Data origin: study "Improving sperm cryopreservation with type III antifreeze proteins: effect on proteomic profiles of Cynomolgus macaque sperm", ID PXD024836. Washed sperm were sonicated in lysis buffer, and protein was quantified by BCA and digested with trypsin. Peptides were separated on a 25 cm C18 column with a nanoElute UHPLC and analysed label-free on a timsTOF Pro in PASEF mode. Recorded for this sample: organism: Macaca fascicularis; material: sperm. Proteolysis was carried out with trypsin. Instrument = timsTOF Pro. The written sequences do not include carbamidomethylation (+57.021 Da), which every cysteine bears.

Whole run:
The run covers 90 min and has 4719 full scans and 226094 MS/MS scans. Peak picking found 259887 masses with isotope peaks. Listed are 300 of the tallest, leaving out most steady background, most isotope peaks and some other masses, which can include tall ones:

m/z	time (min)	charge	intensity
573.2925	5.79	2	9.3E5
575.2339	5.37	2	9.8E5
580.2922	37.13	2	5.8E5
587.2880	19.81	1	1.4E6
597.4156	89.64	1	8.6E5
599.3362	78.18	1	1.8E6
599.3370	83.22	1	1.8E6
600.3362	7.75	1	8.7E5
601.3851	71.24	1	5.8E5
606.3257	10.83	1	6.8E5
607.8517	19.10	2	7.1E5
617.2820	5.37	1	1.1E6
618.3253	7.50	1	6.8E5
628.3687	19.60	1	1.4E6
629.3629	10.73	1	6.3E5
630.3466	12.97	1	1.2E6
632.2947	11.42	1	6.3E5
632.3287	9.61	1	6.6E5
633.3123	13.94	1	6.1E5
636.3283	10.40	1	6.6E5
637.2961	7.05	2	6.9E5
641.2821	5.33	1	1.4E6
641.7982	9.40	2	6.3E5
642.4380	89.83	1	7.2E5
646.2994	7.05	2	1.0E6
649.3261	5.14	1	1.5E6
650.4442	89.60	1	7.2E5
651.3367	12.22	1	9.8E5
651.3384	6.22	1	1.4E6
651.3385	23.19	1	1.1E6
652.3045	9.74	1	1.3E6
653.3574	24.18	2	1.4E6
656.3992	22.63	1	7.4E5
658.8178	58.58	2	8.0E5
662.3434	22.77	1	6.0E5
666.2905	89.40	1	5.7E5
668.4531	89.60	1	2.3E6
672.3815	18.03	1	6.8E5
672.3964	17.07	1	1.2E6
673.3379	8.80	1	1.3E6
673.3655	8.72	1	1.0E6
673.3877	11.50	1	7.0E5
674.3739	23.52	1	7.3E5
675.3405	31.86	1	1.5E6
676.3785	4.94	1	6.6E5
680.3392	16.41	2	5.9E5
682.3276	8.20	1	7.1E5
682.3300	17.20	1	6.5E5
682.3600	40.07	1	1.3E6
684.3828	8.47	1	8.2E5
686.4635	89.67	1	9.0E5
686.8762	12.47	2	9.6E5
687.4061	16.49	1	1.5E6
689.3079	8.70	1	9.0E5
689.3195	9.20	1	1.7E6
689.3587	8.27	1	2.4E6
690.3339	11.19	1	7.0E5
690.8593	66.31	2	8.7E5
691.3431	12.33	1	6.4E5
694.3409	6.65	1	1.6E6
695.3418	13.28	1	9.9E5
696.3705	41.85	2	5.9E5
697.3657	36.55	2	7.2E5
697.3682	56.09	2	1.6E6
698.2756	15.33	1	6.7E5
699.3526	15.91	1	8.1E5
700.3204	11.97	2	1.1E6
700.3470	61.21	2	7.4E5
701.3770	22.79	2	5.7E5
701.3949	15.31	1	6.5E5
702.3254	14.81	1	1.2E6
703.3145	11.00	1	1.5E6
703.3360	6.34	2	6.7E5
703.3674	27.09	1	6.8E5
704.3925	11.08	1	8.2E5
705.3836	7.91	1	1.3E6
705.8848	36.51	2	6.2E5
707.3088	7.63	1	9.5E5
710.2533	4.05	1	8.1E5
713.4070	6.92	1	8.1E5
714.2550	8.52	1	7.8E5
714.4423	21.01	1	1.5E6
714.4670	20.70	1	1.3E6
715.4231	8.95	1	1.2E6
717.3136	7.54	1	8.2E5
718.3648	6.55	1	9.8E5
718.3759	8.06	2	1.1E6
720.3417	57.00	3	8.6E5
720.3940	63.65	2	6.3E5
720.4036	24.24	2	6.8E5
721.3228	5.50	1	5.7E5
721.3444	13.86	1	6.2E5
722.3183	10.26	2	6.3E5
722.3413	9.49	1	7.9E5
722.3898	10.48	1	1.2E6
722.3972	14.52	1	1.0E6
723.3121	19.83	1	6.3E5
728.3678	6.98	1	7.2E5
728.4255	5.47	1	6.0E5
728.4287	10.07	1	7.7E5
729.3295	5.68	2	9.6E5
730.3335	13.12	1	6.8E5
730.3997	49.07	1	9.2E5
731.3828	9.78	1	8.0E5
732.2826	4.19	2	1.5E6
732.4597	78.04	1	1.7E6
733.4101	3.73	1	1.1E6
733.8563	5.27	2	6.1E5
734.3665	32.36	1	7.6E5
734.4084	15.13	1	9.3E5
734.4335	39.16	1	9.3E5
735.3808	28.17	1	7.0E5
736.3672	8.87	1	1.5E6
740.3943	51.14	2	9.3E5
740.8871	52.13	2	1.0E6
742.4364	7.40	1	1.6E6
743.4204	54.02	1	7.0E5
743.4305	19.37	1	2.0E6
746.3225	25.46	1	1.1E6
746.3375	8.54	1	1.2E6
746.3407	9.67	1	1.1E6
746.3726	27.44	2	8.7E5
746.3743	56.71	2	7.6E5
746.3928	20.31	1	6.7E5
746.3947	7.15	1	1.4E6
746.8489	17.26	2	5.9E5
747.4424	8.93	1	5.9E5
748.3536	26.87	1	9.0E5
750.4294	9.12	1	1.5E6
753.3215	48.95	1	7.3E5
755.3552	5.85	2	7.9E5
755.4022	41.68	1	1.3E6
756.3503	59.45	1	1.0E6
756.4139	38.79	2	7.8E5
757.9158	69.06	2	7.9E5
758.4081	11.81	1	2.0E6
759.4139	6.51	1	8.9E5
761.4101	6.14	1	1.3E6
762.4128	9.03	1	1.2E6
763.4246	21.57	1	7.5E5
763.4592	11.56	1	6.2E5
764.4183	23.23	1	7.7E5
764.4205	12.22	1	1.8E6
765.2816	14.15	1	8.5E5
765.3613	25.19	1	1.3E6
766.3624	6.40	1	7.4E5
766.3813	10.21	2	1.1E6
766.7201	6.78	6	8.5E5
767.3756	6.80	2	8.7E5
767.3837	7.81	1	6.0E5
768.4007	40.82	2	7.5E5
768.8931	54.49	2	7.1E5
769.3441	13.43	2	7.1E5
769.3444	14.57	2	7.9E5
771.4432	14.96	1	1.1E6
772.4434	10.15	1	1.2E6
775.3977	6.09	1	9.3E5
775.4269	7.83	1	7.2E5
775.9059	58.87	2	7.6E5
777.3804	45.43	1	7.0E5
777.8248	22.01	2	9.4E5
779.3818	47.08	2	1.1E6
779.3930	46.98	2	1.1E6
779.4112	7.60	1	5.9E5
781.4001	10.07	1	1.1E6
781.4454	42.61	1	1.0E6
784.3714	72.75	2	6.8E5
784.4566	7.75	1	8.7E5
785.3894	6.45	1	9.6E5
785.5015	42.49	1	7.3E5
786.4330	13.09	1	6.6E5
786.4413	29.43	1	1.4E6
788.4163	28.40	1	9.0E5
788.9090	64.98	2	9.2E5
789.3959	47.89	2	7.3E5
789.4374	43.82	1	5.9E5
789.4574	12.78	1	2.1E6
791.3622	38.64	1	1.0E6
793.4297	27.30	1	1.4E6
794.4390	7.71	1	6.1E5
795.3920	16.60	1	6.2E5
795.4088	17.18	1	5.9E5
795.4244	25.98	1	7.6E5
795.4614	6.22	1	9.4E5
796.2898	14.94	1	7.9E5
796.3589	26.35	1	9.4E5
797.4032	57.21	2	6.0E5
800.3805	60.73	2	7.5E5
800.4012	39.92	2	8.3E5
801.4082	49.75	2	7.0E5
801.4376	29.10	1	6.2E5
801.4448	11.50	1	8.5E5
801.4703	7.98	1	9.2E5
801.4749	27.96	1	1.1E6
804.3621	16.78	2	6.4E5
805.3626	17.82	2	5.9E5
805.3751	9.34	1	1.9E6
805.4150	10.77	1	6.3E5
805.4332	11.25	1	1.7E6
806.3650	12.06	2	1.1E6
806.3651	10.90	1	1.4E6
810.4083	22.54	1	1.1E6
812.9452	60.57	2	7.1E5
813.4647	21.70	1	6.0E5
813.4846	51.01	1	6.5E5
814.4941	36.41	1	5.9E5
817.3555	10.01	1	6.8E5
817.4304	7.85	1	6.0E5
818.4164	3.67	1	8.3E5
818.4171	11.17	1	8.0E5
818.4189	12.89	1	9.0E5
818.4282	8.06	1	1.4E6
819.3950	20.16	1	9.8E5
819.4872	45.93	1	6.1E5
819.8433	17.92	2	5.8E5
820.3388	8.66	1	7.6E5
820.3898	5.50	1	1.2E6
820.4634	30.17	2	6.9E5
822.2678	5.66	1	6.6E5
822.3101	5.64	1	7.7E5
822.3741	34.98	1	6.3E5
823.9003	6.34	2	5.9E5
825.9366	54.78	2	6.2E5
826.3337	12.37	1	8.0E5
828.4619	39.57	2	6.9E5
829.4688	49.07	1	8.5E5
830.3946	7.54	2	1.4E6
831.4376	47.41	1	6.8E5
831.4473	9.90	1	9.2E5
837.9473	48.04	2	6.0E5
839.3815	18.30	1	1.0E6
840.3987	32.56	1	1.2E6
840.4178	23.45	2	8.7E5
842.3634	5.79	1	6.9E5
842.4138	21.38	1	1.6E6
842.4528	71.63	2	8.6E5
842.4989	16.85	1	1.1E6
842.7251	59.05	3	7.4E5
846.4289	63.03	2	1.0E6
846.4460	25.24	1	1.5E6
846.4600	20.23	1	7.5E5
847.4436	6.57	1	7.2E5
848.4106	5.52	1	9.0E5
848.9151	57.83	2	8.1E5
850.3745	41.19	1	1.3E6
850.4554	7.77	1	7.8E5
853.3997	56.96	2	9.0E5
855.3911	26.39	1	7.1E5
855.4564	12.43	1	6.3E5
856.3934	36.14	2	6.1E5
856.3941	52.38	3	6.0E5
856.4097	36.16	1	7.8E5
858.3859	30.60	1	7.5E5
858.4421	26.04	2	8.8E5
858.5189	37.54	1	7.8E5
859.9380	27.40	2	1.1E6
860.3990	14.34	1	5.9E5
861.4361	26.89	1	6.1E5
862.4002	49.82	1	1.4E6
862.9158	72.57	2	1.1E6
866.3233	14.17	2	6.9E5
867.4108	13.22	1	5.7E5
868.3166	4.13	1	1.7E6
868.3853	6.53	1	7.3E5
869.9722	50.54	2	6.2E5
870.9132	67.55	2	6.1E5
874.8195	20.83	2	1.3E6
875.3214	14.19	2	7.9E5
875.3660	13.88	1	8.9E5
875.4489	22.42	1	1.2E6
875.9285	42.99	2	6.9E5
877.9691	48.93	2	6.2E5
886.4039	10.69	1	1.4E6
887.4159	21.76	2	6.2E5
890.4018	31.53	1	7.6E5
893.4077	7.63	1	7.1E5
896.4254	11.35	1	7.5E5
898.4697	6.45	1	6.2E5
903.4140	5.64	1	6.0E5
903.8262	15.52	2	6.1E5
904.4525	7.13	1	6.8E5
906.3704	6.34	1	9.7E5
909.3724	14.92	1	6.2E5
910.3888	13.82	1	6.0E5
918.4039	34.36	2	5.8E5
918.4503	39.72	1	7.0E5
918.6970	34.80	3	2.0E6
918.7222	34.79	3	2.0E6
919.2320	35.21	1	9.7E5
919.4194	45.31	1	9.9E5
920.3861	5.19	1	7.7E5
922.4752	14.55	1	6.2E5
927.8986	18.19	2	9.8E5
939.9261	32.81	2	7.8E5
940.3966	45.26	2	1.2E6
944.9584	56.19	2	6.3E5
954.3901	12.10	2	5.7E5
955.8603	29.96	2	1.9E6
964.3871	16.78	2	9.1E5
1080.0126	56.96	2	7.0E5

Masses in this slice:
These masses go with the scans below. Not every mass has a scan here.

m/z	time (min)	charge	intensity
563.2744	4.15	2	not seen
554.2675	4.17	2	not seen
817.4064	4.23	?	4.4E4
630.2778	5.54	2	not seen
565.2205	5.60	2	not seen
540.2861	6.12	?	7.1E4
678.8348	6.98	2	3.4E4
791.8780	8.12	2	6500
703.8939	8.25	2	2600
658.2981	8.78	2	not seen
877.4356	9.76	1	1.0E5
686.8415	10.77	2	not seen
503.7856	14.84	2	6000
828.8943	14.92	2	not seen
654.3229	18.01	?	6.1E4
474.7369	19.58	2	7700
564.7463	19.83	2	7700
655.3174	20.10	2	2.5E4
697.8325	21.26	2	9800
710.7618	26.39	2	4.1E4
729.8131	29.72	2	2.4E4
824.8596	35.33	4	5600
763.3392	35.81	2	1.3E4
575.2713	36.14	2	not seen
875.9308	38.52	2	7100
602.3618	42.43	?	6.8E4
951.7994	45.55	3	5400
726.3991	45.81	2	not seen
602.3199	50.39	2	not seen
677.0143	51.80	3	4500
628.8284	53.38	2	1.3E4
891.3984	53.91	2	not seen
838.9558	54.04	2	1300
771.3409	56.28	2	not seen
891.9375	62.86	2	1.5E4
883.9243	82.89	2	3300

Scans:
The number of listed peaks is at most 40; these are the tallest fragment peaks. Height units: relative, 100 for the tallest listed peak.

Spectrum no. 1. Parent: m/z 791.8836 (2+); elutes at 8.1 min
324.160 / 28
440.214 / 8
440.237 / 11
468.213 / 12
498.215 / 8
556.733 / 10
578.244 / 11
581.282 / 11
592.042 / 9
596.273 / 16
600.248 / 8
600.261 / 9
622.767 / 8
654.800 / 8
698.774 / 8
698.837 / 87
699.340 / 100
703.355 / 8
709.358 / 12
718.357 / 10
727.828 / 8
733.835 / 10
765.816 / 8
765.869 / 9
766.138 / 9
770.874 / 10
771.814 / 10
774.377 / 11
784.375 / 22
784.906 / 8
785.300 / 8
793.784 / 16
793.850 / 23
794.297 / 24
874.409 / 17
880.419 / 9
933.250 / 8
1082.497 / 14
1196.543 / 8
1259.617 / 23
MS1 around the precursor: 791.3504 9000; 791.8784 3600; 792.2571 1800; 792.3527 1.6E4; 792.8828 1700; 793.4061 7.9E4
Assignments:
324.160  b3+
468.213  b5+
596.273  b6+
654.800  b13++
698.837  y13++
699.340  y13++ iso1
703.355  y6+
709.358  b7+
874.409  y8+
880.419  b9+
1259.617  y12+
Top hit: SVHGSQLGNAEDLQK (very high, 99%)

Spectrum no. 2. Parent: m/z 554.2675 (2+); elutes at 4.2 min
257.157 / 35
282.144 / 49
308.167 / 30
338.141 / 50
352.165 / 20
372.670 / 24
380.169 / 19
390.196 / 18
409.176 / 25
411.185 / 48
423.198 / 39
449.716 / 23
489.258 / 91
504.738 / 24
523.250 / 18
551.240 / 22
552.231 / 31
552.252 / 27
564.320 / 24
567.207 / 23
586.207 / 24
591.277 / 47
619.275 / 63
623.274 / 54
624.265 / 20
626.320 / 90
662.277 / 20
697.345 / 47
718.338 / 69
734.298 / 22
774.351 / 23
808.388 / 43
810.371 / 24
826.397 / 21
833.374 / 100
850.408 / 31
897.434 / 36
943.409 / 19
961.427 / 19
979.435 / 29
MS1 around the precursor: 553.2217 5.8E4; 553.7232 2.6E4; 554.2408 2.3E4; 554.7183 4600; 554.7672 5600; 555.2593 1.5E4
Assignments:
257.157  y2-H2O+
282.144  b3+
308.167  int(AHV)
338.141  int(EAH)
390.196  y3+
409.176  int(AEAH)
411.185  b4+
489.258  y4+
619.275  b6+
626.320  y5+
697.345  y6+
718.338  b7+
808.388  y7-H2O+
826.397  y7+
833.374  b8+
897.434  y8+
943.409  b9-H2O+
961.427  b9+
Top hit: (-18.01)-EVAEAHVDQK (moderate, 75%)

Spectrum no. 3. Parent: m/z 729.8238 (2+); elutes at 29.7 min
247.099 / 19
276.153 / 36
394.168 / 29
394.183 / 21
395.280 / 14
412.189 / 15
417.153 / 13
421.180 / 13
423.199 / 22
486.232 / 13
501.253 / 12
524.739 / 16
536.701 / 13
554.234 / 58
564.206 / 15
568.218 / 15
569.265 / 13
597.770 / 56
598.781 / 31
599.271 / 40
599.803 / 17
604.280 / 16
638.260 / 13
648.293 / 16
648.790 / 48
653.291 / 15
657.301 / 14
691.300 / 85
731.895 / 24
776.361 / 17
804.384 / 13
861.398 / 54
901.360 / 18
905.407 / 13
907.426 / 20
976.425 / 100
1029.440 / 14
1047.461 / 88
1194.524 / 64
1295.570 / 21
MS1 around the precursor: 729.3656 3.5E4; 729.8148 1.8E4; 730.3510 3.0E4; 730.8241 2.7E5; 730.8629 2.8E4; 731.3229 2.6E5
Assignments:
276.153  y2+
394.168  b3-H2O+
394.183  y6-NH3++
412.189  b3+
554.234  y4+
597.770  y10++
648.293  y11++
691.300  y5+
804.384  y6+
861.398  y7+
905.407  b8+
976.425  y8+
1029.440  y9-H2O+
1047.461  y9+
1194.524  y10+
1295.570  y11+
Top hit: YTFADGLHYDEK (very high, 99%)

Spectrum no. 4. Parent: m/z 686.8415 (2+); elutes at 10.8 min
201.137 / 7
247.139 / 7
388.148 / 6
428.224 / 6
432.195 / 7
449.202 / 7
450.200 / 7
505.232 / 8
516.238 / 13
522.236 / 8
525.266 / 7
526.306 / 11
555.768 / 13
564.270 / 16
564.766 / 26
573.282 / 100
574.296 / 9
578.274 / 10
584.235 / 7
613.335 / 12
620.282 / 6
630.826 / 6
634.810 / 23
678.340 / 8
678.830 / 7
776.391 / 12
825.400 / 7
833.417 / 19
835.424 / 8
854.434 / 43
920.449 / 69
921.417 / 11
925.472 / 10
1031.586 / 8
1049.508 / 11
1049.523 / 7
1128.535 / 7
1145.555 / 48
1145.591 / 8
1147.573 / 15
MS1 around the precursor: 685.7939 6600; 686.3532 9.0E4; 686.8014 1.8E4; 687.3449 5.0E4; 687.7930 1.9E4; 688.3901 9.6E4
Assignments:
516.238  y9-NH3++
526.306  y4+
564.766  y10-NH3++
573.282  y10++
613.335  y5+
776.391  y6+
833.417  y7+
920.449  y8+
1128.535  y10-NH3+
1145.555  y10+
Top hit: NLPQSGYSHLTR (very high, 99%)

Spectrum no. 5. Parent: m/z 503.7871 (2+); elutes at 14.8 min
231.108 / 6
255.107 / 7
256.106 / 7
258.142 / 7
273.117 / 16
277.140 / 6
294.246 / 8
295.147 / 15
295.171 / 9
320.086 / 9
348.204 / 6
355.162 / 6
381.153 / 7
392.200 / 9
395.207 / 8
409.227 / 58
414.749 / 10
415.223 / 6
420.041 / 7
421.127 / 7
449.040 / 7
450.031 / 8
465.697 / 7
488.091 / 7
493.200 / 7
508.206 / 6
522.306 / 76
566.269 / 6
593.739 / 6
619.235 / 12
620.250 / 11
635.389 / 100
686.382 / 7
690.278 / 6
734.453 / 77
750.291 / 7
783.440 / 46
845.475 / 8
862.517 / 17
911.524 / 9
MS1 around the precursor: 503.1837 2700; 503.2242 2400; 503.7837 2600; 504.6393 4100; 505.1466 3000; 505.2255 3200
Assignments:
255.107  b3-H2O+
273.117  b3+
295.147  y2-NH3+
355.162  b4-NH3+
392.200  y3-NH3+
409.227  y3+
522.306  y4+
635.389  y5+
734.453  y6+
845.475  y7-NH3+
862.517  y7+
Top hit: GSQVIIPHR (very high, 99%)

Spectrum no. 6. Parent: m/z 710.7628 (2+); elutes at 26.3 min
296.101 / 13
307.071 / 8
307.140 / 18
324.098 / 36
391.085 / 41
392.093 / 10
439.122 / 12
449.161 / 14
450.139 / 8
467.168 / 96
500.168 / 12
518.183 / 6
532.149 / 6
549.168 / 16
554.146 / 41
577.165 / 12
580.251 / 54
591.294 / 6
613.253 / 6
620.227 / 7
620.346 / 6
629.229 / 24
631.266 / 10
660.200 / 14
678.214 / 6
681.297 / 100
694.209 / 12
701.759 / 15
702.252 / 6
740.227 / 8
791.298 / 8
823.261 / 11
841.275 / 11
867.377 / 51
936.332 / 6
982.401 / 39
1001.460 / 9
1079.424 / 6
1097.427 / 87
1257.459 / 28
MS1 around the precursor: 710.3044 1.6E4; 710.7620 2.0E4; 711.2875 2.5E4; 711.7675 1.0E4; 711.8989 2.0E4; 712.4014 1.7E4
Assignments:
296.101  a2+
307.140  y2+
324.098  b2+
391.085  int(CDD)
439.122  b3+
449.161  y3-H2O+
450.139  y3-NH3+
467.168  y3+
518.183  int(DDWT)
554.146  b4+
577.165  int(CDDW)
580.251  y4+
620.227  y9-H2O++
629.229  y9++
681.297  y5+
701.759  precursor-H2O++
702.252  precursor-NH3++
740.227  b5+
823.261  b6-H2O+
841.275  b6+
867.377  y6+
982.401  y7+
1079.424  y8-H2O+
1097.427  y8+
1257.459  y9+
Top hit: YCDDWTICCK (very high, 99%)

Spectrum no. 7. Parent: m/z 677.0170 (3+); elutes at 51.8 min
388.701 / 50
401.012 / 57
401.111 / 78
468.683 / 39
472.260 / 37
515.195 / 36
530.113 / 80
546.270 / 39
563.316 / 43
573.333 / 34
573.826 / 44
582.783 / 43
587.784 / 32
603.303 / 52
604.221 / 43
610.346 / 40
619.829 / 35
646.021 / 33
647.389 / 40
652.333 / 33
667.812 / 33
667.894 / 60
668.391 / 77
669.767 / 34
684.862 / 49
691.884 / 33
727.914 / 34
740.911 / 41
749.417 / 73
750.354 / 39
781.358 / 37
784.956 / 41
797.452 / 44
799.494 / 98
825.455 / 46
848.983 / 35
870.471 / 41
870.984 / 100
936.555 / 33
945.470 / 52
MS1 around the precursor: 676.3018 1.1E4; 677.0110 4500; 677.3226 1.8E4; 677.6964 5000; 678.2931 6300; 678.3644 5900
Assignments:
401.111  b3-H2O+
667.894  y11++
668.391  y11++ iso1
740.911  y12-NH3++
749.417  y12++
797.452  y13-NH3++
799.494  y7+
936.555  y8+
Top hit: ECELYVQK(+43.01)HNIQALLK (very low, 35%)

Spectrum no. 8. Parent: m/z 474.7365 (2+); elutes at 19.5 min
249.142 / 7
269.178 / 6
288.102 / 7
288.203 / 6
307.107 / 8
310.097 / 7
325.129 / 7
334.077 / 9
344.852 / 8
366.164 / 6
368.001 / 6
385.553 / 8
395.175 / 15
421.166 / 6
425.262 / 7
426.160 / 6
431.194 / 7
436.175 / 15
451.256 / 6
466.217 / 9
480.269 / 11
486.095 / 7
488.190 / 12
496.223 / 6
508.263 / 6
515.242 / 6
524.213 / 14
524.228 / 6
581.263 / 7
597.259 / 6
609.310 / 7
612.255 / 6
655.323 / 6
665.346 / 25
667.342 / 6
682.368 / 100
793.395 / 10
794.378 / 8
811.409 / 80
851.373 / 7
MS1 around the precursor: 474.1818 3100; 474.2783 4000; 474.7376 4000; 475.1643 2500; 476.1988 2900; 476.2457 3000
Assignments:
288.203  y2+
425.262  y3+
508.263  int(WAHL)
524.228  b4+
665.346  y5-NH3+
682.368  y5+
793.395  y6-H2O+
811.409  y6+
Top hit: HEWAHLR (high, 85%)

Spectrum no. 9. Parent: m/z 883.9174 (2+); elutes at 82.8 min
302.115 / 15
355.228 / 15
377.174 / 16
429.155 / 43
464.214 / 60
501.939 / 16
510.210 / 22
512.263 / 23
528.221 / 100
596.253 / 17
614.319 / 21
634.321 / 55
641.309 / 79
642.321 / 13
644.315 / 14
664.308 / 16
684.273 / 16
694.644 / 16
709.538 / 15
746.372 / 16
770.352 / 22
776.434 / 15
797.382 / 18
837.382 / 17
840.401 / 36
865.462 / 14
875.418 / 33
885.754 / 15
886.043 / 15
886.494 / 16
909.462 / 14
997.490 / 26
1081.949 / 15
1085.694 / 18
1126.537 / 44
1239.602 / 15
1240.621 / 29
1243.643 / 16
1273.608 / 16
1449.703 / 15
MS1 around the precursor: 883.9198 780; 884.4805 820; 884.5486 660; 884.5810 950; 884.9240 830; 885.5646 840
Assignments:
429.155  b4+
464.214  y4+
510.210  b5-H2O+
528.221  b5+
634.321  y6+
641.309  b6+
770.352  b7+
797.382  y7+
840.401  y15++
875.418  precursor-NH3++
997.490  y9+
1126.537  y10+
1239.602  y11+
1449.703  y13-H2O+
Top hit: SPDEVLESIYGLMEGK (very high, 99%)

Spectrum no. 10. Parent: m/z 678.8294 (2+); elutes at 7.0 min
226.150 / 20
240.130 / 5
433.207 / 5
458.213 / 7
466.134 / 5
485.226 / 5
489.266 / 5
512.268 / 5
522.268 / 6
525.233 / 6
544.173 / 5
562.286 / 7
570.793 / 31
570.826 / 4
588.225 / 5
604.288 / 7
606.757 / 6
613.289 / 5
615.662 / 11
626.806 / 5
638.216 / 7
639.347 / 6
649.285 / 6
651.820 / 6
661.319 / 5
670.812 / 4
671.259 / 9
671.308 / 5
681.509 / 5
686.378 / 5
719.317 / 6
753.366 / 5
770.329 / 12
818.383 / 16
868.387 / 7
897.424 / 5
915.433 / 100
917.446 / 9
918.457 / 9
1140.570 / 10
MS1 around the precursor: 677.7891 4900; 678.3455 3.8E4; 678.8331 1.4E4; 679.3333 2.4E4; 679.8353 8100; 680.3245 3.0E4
Assignments:
458.213  y8++
489.266  y4+
522.268  y9++
562.286  y10-NH3++
570.793  y10++
604.288  y5+
626.806  y11-NH3++
719.317  y6+
753.366  b7+
818.383  y7+
868.387  b8+
897.424  y8-H2O+
915.433  y8+
1140.570  y10+
Top hit: SEPKPVDDINDK (very high, 99%)

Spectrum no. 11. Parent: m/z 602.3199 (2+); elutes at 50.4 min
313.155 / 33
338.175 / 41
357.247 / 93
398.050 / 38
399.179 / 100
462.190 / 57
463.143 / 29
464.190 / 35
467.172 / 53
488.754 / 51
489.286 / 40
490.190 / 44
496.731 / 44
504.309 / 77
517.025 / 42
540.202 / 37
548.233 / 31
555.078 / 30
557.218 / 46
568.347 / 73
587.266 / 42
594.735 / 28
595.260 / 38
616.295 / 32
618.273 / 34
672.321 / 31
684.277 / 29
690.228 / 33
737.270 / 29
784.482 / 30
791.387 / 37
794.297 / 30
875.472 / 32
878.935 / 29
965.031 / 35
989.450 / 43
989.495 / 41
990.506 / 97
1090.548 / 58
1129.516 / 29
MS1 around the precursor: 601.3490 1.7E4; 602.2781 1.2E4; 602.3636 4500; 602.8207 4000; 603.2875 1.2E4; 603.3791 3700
Assignments:
357.247  y3+
490.190  b4+
504.309  y4+
989.495  y8+
1090.548  y9+
Top hit: ITDCIPFPIK (very high, 99%)

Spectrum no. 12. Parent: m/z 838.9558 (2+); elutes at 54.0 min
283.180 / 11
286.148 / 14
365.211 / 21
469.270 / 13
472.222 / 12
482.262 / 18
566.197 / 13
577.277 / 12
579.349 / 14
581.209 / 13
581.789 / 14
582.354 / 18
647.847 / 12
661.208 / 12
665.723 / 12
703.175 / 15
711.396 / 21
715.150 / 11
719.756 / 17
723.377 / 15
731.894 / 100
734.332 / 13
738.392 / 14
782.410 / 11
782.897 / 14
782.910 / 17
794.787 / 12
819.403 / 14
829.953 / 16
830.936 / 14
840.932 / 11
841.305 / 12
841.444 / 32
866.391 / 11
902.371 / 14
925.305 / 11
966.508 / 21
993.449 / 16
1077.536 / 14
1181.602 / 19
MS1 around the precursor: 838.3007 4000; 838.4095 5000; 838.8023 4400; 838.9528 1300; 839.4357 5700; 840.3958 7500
Assignments:
365.211  b4-H2O+
579.349  b6-H2O+
647.847  y11++
711.396  b7+
723.377  y13-NH3++
731.894  y13++
782.410  y14++
782.910  y14++ iso1
829.953  precursor-H2O++
966.508  y8+
1181.602  y10+
Top hit: ITPAITNYVTDKLGK(+43.01) (very low, 20%) or ITPAITNYVTDK(+43.01)LGK (very low, 15%)

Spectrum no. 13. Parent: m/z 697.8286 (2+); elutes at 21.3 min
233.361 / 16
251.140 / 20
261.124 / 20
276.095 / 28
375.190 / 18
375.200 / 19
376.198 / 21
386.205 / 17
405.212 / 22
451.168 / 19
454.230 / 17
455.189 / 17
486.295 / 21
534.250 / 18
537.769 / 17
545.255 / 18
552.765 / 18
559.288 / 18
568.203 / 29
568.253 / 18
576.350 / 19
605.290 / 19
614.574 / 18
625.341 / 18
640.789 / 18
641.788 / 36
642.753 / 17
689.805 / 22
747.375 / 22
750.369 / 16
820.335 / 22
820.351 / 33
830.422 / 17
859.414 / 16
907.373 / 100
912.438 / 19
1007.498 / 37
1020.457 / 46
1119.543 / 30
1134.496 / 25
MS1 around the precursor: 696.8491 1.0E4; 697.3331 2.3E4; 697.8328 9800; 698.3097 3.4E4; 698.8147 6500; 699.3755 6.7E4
Assignments:
276.095  y2+
375.200  b3+
376.198  b7-H2O++
820.351  y7+
907.373  y8+
1020.457  y9+
1119.543  b10+
1134.496  y10+
Top hit: LFNISGHVNHPC (high, 85%)

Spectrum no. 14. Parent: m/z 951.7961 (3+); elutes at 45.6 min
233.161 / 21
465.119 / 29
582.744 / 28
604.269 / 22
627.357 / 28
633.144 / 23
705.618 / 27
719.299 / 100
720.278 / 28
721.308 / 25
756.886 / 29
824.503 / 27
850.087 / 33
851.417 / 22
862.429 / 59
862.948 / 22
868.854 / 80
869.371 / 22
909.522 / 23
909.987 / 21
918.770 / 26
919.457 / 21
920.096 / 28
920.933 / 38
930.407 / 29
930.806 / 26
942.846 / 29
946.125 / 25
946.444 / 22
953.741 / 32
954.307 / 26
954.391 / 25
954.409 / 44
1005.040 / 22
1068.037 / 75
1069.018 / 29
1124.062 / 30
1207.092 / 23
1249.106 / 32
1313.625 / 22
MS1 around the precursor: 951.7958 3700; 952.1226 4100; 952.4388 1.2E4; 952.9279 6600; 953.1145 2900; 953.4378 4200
Assignments:
719.299  b7+
756.886  y13++
862.429  y16++
909.522  y7+
918.770  y26+++
919.457  y17++
946.125  precursor-NH3+++
1068.037  y20++
1249.106  y23++
Top hit: VEGASM(+15.99)QPSLNPGGSQSSDVVLLNHWK (low, 60%)

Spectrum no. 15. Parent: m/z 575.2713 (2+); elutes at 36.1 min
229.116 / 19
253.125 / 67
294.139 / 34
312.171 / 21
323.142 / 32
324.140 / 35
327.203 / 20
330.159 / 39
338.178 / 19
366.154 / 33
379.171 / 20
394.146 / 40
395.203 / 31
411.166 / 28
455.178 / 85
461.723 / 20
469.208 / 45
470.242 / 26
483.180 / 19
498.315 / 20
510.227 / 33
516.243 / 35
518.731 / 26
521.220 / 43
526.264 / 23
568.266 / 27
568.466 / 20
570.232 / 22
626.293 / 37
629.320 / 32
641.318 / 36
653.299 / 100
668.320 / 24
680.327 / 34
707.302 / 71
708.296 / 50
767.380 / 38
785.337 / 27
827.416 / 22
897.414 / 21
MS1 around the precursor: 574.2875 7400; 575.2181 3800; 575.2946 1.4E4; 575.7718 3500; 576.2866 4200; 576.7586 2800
Assignments:
229.116  b2+
253.125  y2+
330.159  b3+
366.154  y3-H2O+
455.178  int(WHM)
518.731  y8++
521.220  y4+
629.320  b5+
707.302  y5+
897.414  b7+
Top hit: LDTLWHMPH (very high, 98%)

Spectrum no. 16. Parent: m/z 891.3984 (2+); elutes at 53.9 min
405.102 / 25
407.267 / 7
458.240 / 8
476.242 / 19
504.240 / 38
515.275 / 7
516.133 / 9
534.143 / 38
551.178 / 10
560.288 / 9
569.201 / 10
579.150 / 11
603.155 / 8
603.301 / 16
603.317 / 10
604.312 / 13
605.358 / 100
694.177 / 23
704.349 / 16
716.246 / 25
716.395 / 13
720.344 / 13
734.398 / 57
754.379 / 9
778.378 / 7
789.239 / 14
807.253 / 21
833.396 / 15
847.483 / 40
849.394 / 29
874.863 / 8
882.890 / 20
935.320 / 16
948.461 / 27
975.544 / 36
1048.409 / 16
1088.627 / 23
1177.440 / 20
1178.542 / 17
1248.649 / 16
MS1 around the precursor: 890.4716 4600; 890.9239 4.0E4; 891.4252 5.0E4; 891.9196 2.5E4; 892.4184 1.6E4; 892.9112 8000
Assignments:
405.102  b3+
407.267  y3+
516.133  b4-H2O+
534.143  b4+
579.150  int(CEEC)
605.358  y5+
694.177  b5+
716.395  y6-H2O+
734.398  y6+
789.239  b6-H2O+
807.253  b6+
847.483  y7+
882.890  precursor-NH3++
935.320  b7+
975.544  y8+
1048.409  b8+
1088.627  y9+
1177.440  b9+
1248.649  y10+
Top hit: DCEECIQLEPTFIK (very high, 99%)

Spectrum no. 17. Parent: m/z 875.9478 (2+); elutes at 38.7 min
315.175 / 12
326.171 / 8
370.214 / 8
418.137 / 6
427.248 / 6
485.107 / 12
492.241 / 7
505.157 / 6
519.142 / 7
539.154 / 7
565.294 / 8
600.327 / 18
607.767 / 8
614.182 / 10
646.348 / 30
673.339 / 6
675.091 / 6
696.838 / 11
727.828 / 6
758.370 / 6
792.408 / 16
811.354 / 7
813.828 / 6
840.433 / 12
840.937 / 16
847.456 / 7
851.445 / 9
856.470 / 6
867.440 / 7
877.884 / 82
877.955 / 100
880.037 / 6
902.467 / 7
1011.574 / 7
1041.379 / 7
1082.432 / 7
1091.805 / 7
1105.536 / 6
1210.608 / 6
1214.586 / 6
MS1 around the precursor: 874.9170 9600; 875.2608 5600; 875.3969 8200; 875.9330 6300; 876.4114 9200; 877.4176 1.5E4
Assignments:
565.294  b6+
646.348  y6+
840.433  y16++
840.937  y16++ iso1
867.440  precursor-NH3++
Top hit: APPLDAQGNIQPPASFK (low, 60%)

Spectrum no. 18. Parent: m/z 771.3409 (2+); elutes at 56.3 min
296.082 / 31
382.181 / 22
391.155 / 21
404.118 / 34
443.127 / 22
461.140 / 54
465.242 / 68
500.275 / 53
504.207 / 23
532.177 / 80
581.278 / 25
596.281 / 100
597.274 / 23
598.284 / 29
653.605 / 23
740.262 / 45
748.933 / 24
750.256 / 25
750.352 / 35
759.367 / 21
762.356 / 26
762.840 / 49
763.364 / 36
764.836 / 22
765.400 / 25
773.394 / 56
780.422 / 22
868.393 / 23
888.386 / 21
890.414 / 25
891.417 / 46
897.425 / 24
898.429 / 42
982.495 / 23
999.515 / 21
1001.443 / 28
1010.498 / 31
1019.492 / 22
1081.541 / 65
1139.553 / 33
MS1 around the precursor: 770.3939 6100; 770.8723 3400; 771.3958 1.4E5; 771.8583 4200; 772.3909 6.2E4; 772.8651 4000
Assignments:
404.118  b3+
532.177  b4+
762.840  precursor-NH3++
897.425  y7+
1010.498  y8+
Top hit: DCQQLAM(+15.99)LYNNR (high, 90%)

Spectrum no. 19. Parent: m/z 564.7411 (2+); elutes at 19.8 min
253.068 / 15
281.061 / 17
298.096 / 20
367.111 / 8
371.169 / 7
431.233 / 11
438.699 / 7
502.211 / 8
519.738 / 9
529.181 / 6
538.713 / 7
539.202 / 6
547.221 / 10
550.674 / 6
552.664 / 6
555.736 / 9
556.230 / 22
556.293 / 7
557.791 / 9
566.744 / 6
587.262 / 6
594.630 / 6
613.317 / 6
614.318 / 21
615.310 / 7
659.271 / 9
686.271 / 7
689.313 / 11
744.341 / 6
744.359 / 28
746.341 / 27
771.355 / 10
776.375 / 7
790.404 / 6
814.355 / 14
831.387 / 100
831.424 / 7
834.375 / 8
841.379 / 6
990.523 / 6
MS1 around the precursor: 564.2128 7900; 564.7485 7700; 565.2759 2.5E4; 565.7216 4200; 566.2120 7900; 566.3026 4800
Assignments:
298.096  b2+
367.111  b3-H2O+
555.736  precursor-H2O++
556.230  precursor-NH3++
556.293  y4+
613.317  y5+
686.271  b6+
744.359  y6+
814.355  y7-NH3+
831.387  y7+
Top hit: CHSMGIMHR (very high, 99%)

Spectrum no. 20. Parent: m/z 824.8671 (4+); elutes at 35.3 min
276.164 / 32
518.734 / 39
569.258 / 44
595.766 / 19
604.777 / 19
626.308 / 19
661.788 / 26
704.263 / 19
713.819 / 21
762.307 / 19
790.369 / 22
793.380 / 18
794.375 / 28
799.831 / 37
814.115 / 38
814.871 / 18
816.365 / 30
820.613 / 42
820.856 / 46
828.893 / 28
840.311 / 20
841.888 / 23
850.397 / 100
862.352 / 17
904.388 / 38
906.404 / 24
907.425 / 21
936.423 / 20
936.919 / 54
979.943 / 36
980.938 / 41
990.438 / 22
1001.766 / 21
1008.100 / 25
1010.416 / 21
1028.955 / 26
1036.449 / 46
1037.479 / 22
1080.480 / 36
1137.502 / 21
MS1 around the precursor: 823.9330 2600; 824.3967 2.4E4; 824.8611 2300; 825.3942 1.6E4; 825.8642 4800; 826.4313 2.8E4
Assignments: nothing assigned
Top hit: no peptide assigned

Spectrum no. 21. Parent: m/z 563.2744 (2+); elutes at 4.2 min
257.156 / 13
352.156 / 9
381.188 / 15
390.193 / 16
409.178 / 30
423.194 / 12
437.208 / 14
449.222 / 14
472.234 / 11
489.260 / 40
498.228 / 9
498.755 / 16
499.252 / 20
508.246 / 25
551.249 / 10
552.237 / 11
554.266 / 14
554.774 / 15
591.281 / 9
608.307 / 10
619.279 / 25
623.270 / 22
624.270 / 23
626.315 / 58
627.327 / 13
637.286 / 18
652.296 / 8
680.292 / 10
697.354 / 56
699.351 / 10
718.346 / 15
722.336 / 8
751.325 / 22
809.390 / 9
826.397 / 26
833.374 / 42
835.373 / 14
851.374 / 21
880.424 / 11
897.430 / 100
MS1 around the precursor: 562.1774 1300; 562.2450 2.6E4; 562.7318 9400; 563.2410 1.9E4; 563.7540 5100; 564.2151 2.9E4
Assignments:
257.156  y2-H2O+
352.156  int(HVD)
390.193  y3+
409.178  int(AEAH)
423.194  int(AHVD)
437.208  int(EAHV)
449.222  y8++
472.234  y4-NH3+
489.260  y4+
498.755  y9++
499.252  y9++ iso1
554.266  precursor-H2O++
608.307  y5-H2O+
619.279  b6-H2O+
626.315  y5+
637.286  b6+
697.354  y6+
718.346  b7-H2O+
826.397  y7+
833.374  b8-H2O+
851.374  b8+
897.430  y8+
Top hit: EVAEAHVDQK (very high, 99%)

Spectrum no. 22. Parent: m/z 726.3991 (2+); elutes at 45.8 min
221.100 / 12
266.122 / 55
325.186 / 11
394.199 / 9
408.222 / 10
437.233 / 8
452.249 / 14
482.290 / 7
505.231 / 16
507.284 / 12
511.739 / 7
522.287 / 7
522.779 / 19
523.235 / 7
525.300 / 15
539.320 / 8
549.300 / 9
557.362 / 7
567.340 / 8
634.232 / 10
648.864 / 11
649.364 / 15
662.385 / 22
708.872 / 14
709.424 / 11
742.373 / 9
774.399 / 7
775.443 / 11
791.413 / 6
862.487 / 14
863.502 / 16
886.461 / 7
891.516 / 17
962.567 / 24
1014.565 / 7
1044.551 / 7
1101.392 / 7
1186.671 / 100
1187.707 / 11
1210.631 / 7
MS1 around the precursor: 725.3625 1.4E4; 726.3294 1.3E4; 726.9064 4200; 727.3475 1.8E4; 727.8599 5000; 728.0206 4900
Assignments:
266.122  b2+
452.249  b8++
525.300  int(PQVSL)
549.300  y5+
648.864  y12-H2O++
649.364  y12-H2O++ iso1
662.385  y6+
862.487  y8+
886.461  b8-NH3+
1186.671  y11+
Top hit: HQPQVSLLASIMK (high, 90%)

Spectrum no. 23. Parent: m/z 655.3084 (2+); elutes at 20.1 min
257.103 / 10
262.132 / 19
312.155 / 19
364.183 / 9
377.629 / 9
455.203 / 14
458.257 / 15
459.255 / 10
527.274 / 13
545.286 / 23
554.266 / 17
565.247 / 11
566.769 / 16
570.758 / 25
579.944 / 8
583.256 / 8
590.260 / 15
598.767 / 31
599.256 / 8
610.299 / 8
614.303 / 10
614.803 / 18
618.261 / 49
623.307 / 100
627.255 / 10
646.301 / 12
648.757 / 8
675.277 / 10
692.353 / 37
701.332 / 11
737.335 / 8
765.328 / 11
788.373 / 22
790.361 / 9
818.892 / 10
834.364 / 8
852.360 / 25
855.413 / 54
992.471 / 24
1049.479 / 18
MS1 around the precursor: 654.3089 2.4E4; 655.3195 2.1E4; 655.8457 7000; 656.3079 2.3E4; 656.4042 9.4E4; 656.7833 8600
Assignments: nothing assigned
Top hit: unknown

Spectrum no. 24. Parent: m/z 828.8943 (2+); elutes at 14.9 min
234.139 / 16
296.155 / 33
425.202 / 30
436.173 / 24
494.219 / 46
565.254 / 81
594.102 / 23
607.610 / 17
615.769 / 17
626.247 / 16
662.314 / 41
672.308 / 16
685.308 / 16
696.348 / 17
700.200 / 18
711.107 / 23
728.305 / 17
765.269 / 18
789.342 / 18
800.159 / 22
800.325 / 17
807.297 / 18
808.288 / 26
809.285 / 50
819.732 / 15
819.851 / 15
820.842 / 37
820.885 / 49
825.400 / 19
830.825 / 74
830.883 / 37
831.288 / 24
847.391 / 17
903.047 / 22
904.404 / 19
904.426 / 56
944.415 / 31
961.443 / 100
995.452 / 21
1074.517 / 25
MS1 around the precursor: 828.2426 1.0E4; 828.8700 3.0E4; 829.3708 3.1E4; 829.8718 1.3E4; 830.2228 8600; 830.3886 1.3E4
Assignments: nothing assigned
Top hit: unassigned

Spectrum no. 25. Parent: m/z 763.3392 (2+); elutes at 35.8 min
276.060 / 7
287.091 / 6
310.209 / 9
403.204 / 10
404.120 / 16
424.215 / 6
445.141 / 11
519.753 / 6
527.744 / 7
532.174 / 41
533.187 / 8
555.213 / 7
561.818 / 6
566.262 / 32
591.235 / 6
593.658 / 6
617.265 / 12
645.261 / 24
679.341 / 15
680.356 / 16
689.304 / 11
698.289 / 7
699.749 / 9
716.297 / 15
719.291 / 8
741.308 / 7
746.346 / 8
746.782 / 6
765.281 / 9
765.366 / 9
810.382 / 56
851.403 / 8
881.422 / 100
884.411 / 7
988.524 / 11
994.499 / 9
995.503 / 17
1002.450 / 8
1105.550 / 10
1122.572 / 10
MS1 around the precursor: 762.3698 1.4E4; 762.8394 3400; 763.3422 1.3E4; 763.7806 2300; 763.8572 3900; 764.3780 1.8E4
Against scan 18, this peptide measures about 16.00 Da lighter. The peaks in common include scan 18's b3+ and b4+. Moved by the same mass: that scan's y7+ to 881.422, y8+ to 994.499.
Assignments:
276.060  b2+
403.204  y3+
404.120  b3+
532.174  b4+
566.262  y4+
617.265  a5+
645.261  b5+
679.341  y5+
698.289  b6-H2O+
716.297  b6+
810.382  y6+
881.422  y7+
994.499  y8+
1105.550  y9-NH3+
1122.572  y9+
Top hit: DCQQLAMLYNNR (very high, 99%)

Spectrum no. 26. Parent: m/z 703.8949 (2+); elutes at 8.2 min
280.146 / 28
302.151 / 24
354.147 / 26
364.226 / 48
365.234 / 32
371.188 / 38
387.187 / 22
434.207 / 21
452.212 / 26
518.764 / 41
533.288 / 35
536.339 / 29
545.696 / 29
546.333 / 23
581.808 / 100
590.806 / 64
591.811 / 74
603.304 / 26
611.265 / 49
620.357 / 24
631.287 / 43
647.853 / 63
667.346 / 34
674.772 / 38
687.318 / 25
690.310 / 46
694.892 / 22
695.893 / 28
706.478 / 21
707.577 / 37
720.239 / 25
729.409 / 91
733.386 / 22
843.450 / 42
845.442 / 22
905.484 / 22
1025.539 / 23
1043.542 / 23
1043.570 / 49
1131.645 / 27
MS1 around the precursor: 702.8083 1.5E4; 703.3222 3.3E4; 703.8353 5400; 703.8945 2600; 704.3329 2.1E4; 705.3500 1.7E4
Assignments:
364.226  b3+
387.187  y3-H2O+
533.288  y4+
546.333  b5-H2O+
581.808  y10-H2O++
590.806  y10++
694.892  precursor-H2O++
729.409  y6+
843.450  y7+
1043.570  y9+
1131.645  b10+
Top hit: LIHSLNPVKEEK (high, 90%)

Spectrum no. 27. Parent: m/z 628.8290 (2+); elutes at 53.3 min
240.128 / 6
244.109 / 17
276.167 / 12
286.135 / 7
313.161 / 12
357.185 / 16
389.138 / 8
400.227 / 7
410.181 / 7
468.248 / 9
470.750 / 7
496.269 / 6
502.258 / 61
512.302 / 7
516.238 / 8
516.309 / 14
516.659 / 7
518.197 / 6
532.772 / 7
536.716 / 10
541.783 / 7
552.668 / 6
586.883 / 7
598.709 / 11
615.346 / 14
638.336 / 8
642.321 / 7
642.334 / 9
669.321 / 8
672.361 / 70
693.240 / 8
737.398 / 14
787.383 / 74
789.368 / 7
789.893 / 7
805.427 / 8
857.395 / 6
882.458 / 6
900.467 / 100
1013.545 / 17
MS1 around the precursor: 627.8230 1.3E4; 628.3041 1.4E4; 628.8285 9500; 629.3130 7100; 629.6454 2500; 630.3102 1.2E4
Assignments:
244.109  b2+
276.167  y2+
286.135  int(LDG)
357.185  b3+
502.258  y4+
615.346  y5+
642.321  b6+
672.361  y6+
737.398  b7-H2O+
787.383  y7+
882.458  y8-H2O+
900.467  y8+
1013.545  y9+
Top hit: GWILDGIPETR (very high, 99%)

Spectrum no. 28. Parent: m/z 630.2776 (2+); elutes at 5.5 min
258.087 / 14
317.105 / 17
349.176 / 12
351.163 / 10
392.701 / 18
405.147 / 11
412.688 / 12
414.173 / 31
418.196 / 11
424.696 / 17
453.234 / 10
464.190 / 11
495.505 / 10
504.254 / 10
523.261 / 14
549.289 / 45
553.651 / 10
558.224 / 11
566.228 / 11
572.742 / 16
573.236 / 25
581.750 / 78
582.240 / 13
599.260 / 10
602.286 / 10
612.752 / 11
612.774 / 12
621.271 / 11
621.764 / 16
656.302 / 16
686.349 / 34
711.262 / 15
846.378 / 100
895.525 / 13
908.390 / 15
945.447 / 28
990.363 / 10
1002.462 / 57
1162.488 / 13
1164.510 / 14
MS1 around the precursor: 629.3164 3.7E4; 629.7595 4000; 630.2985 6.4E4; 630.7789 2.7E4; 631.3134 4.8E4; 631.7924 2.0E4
Assignments:
258.087  b2+
349.176  y3+
414.173  b4+
549.289  y5+
572.742  y10-H2O++
573.236  y10-NH3++
581.750  y10++
621.271  precursor-H2O++
621.764  precursor-NH3++
686.349  y6+
711.262  b6+
846.378  y7+
945.447  y8+
1002.462  y9+
1162.488  y10+
Top hit: PCGVCHSLSSR (very high, 99%)

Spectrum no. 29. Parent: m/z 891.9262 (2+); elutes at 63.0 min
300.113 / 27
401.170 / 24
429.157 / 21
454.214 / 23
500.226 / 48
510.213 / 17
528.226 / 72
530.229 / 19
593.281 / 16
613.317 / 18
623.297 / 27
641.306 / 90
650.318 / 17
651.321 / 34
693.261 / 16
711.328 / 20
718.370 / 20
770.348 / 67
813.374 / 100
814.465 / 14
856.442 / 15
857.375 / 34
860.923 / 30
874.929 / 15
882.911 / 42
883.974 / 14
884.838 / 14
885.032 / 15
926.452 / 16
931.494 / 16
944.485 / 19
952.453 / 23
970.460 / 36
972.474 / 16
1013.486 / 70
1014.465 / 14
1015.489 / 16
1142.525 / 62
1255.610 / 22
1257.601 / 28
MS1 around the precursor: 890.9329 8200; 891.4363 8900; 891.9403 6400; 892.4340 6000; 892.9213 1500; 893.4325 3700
Relative to scan 9, this peptide measures about 16.02 Da heavier. Shared peaks include scan 9's b4+, b5+, b6+ and b7+. Moved by the same mass: scan 9's y9+ to 1013.486, y11+ to 1255.610.
Assignments:
300.113  b3+
429.157  b4+
500.226  a5+
510.213  b5-H2O+
528.226  b5+
623.297  b6-H2O+
641.306  b6+
650.318  y6+
770.348  b7+
813.374  y7+
857.375  b8+
882.911  precursor-H2O++
926.452  y8+
952.453  b9-H2O+
970.460  b9+
1013.486  y9+
1142.525  y10+
1255.610  y11+
Top hit: SPDEVLESIYGLM(+15.99)EGK (high, 90%)

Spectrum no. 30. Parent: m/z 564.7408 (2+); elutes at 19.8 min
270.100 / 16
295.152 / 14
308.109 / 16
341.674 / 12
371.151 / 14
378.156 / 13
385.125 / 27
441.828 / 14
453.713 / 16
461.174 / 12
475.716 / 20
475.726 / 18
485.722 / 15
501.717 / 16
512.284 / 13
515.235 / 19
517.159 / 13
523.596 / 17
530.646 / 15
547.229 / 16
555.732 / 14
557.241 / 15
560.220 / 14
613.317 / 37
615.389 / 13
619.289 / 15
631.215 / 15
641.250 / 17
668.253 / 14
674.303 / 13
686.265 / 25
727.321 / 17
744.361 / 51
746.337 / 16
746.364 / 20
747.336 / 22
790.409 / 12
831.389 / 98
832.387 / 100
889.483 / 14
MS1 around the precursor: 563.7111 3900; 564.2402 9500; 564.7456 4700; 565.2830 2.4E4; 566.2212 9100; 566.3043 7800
Same precursor as scan 19 and at about the same time. Shared peaks include that scan's b6+, y5+, y6+ and y7+.
Assignments:
270.100  a2+
295.152  y2-NH3+
385.125  b3+
475.726  y8-H2O++
555.732  precursor-H2O++
613.317  y5+
668.253  b6-H2O+
686.265  b6+
727.321  y6-NH3+
744.361  y6+
831.389  y7+
832.387  y7+ iso1
Top hit: CHSMGIMHR (high, 95%)

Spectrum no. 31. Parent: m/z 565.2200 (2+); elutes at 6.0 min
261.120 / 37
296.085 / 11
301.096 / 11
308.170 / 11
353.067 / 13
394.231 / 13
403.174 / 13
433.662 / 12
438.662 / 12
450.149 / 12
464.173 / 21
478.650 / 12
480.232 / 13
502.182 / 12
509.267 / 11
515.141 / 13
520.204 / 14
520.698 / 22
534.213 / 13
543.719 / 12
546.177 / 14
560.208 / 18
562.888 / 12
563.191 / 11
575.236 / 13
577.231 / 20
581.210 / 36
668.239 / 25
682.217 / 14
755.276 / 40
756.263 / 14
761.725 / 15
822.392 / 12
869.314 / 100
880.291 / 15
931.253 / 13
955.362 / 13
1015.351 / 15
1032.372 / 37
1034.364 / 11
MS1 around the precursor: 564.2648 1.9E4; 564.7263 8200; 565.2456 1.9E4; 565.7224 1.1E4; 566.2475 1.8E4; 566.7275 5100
Assignments:
261.120  b2+
581.210  y4+
668.239  y5+
755.276  y6+
869.314  y7+
1015.351  y8-NH3+
1032.372  y8+
Top hit: PYNSSCCNK (very high, 99%)

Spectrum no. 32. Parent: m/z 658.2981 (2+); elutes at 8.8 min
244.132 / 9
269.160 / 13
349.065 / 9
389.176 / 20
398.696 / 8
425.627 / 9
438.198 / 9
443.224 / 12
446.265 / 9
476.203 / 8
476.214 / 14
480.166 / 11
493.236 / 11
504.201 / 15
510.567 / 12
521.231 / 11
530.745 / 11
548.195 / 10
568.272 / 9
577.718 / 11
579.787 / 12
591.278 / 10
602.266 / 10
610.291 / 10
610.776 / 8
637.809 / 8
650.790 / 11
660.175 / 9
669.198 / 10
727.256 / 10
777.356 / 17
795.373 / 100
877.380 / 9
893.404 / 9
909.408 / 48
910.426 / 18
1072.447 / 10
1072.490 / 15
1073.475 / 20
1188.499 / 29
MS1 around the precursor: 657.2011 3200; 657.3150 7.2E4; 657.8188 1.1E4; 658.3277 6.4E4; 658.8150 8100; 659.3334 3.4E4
Assignments:
244.132  b2+
389.176  b3-H2O+
476.214  int(NPYT)
493.236  a4+
504.201  b4-NH3+
521.231  b4+
777.356  y6-H2O+
795.373  y6+
909.408  y7+
1072.490  y8+
Top hit: KDYNPYTVCR (high, 90%)

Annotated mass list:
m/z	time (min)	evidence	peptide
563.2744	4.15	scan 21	EVAEAHVDQK
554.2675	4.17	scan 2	(-18.01)-EVAEAHVDQK (uncertain)
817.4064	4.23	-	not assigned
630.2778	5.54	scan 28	PCGVCHSLSSR
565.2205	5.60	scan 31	PYNSSCCNK
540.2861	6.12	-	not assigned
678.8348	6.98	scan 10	SEPKPVDDINDK
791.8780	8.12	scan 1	SVHGSQLGNAEDLQK
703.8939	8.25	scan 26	LIHSLNPVKEEK
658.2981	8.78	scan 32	KDYNPYTVCR
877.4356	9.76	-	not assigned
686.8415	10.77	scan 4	NLPQSGYSHLTR
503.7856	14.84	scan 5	GSQVIIPHR
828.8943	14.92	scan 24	not assigned
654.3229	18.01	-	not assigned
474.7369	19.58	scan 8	HEWAHLR
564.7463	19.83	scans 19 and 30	CHSMGIMHR
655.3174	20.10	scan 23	not assigned
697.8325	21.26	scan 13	LFNISGHVNHPC
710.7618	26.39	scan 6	YCDDWTICCK
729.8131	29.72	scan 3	YTFADGLHYDEK
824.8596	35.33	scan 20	not assigned
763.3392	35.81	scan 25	DCQQLAMLYNNR
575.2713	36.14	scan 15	LDTLWHMPH
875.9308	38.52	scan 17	APPLDAQGNIQPPASFK (uncertain)
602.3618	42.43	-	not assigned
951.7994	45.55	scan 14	VEGASM(+15.99)QPSLNPGGSQSSDVVLLNHWK (uncertain)
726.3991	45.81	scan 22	HQPQVSLLASIMK
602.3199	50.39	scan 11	ITDCIPFPIK
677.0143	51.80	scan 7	ECELYVQK(+43.01)HNIQALLK (only a guess)
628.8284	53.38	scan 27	GWILDGIPETR
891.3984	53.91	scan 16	DCEECIQLEPTFIK
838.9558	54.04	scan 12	ITPAITNYVTDKLGK(+43.01) (only a guess)
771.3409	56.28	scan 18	DCQQLAM(+15.99)LYNNR
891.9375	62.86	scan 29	SPDEVLESIYGLM(+15.99)EGK
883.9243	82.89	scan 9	SPDEVLESIYGLMEGK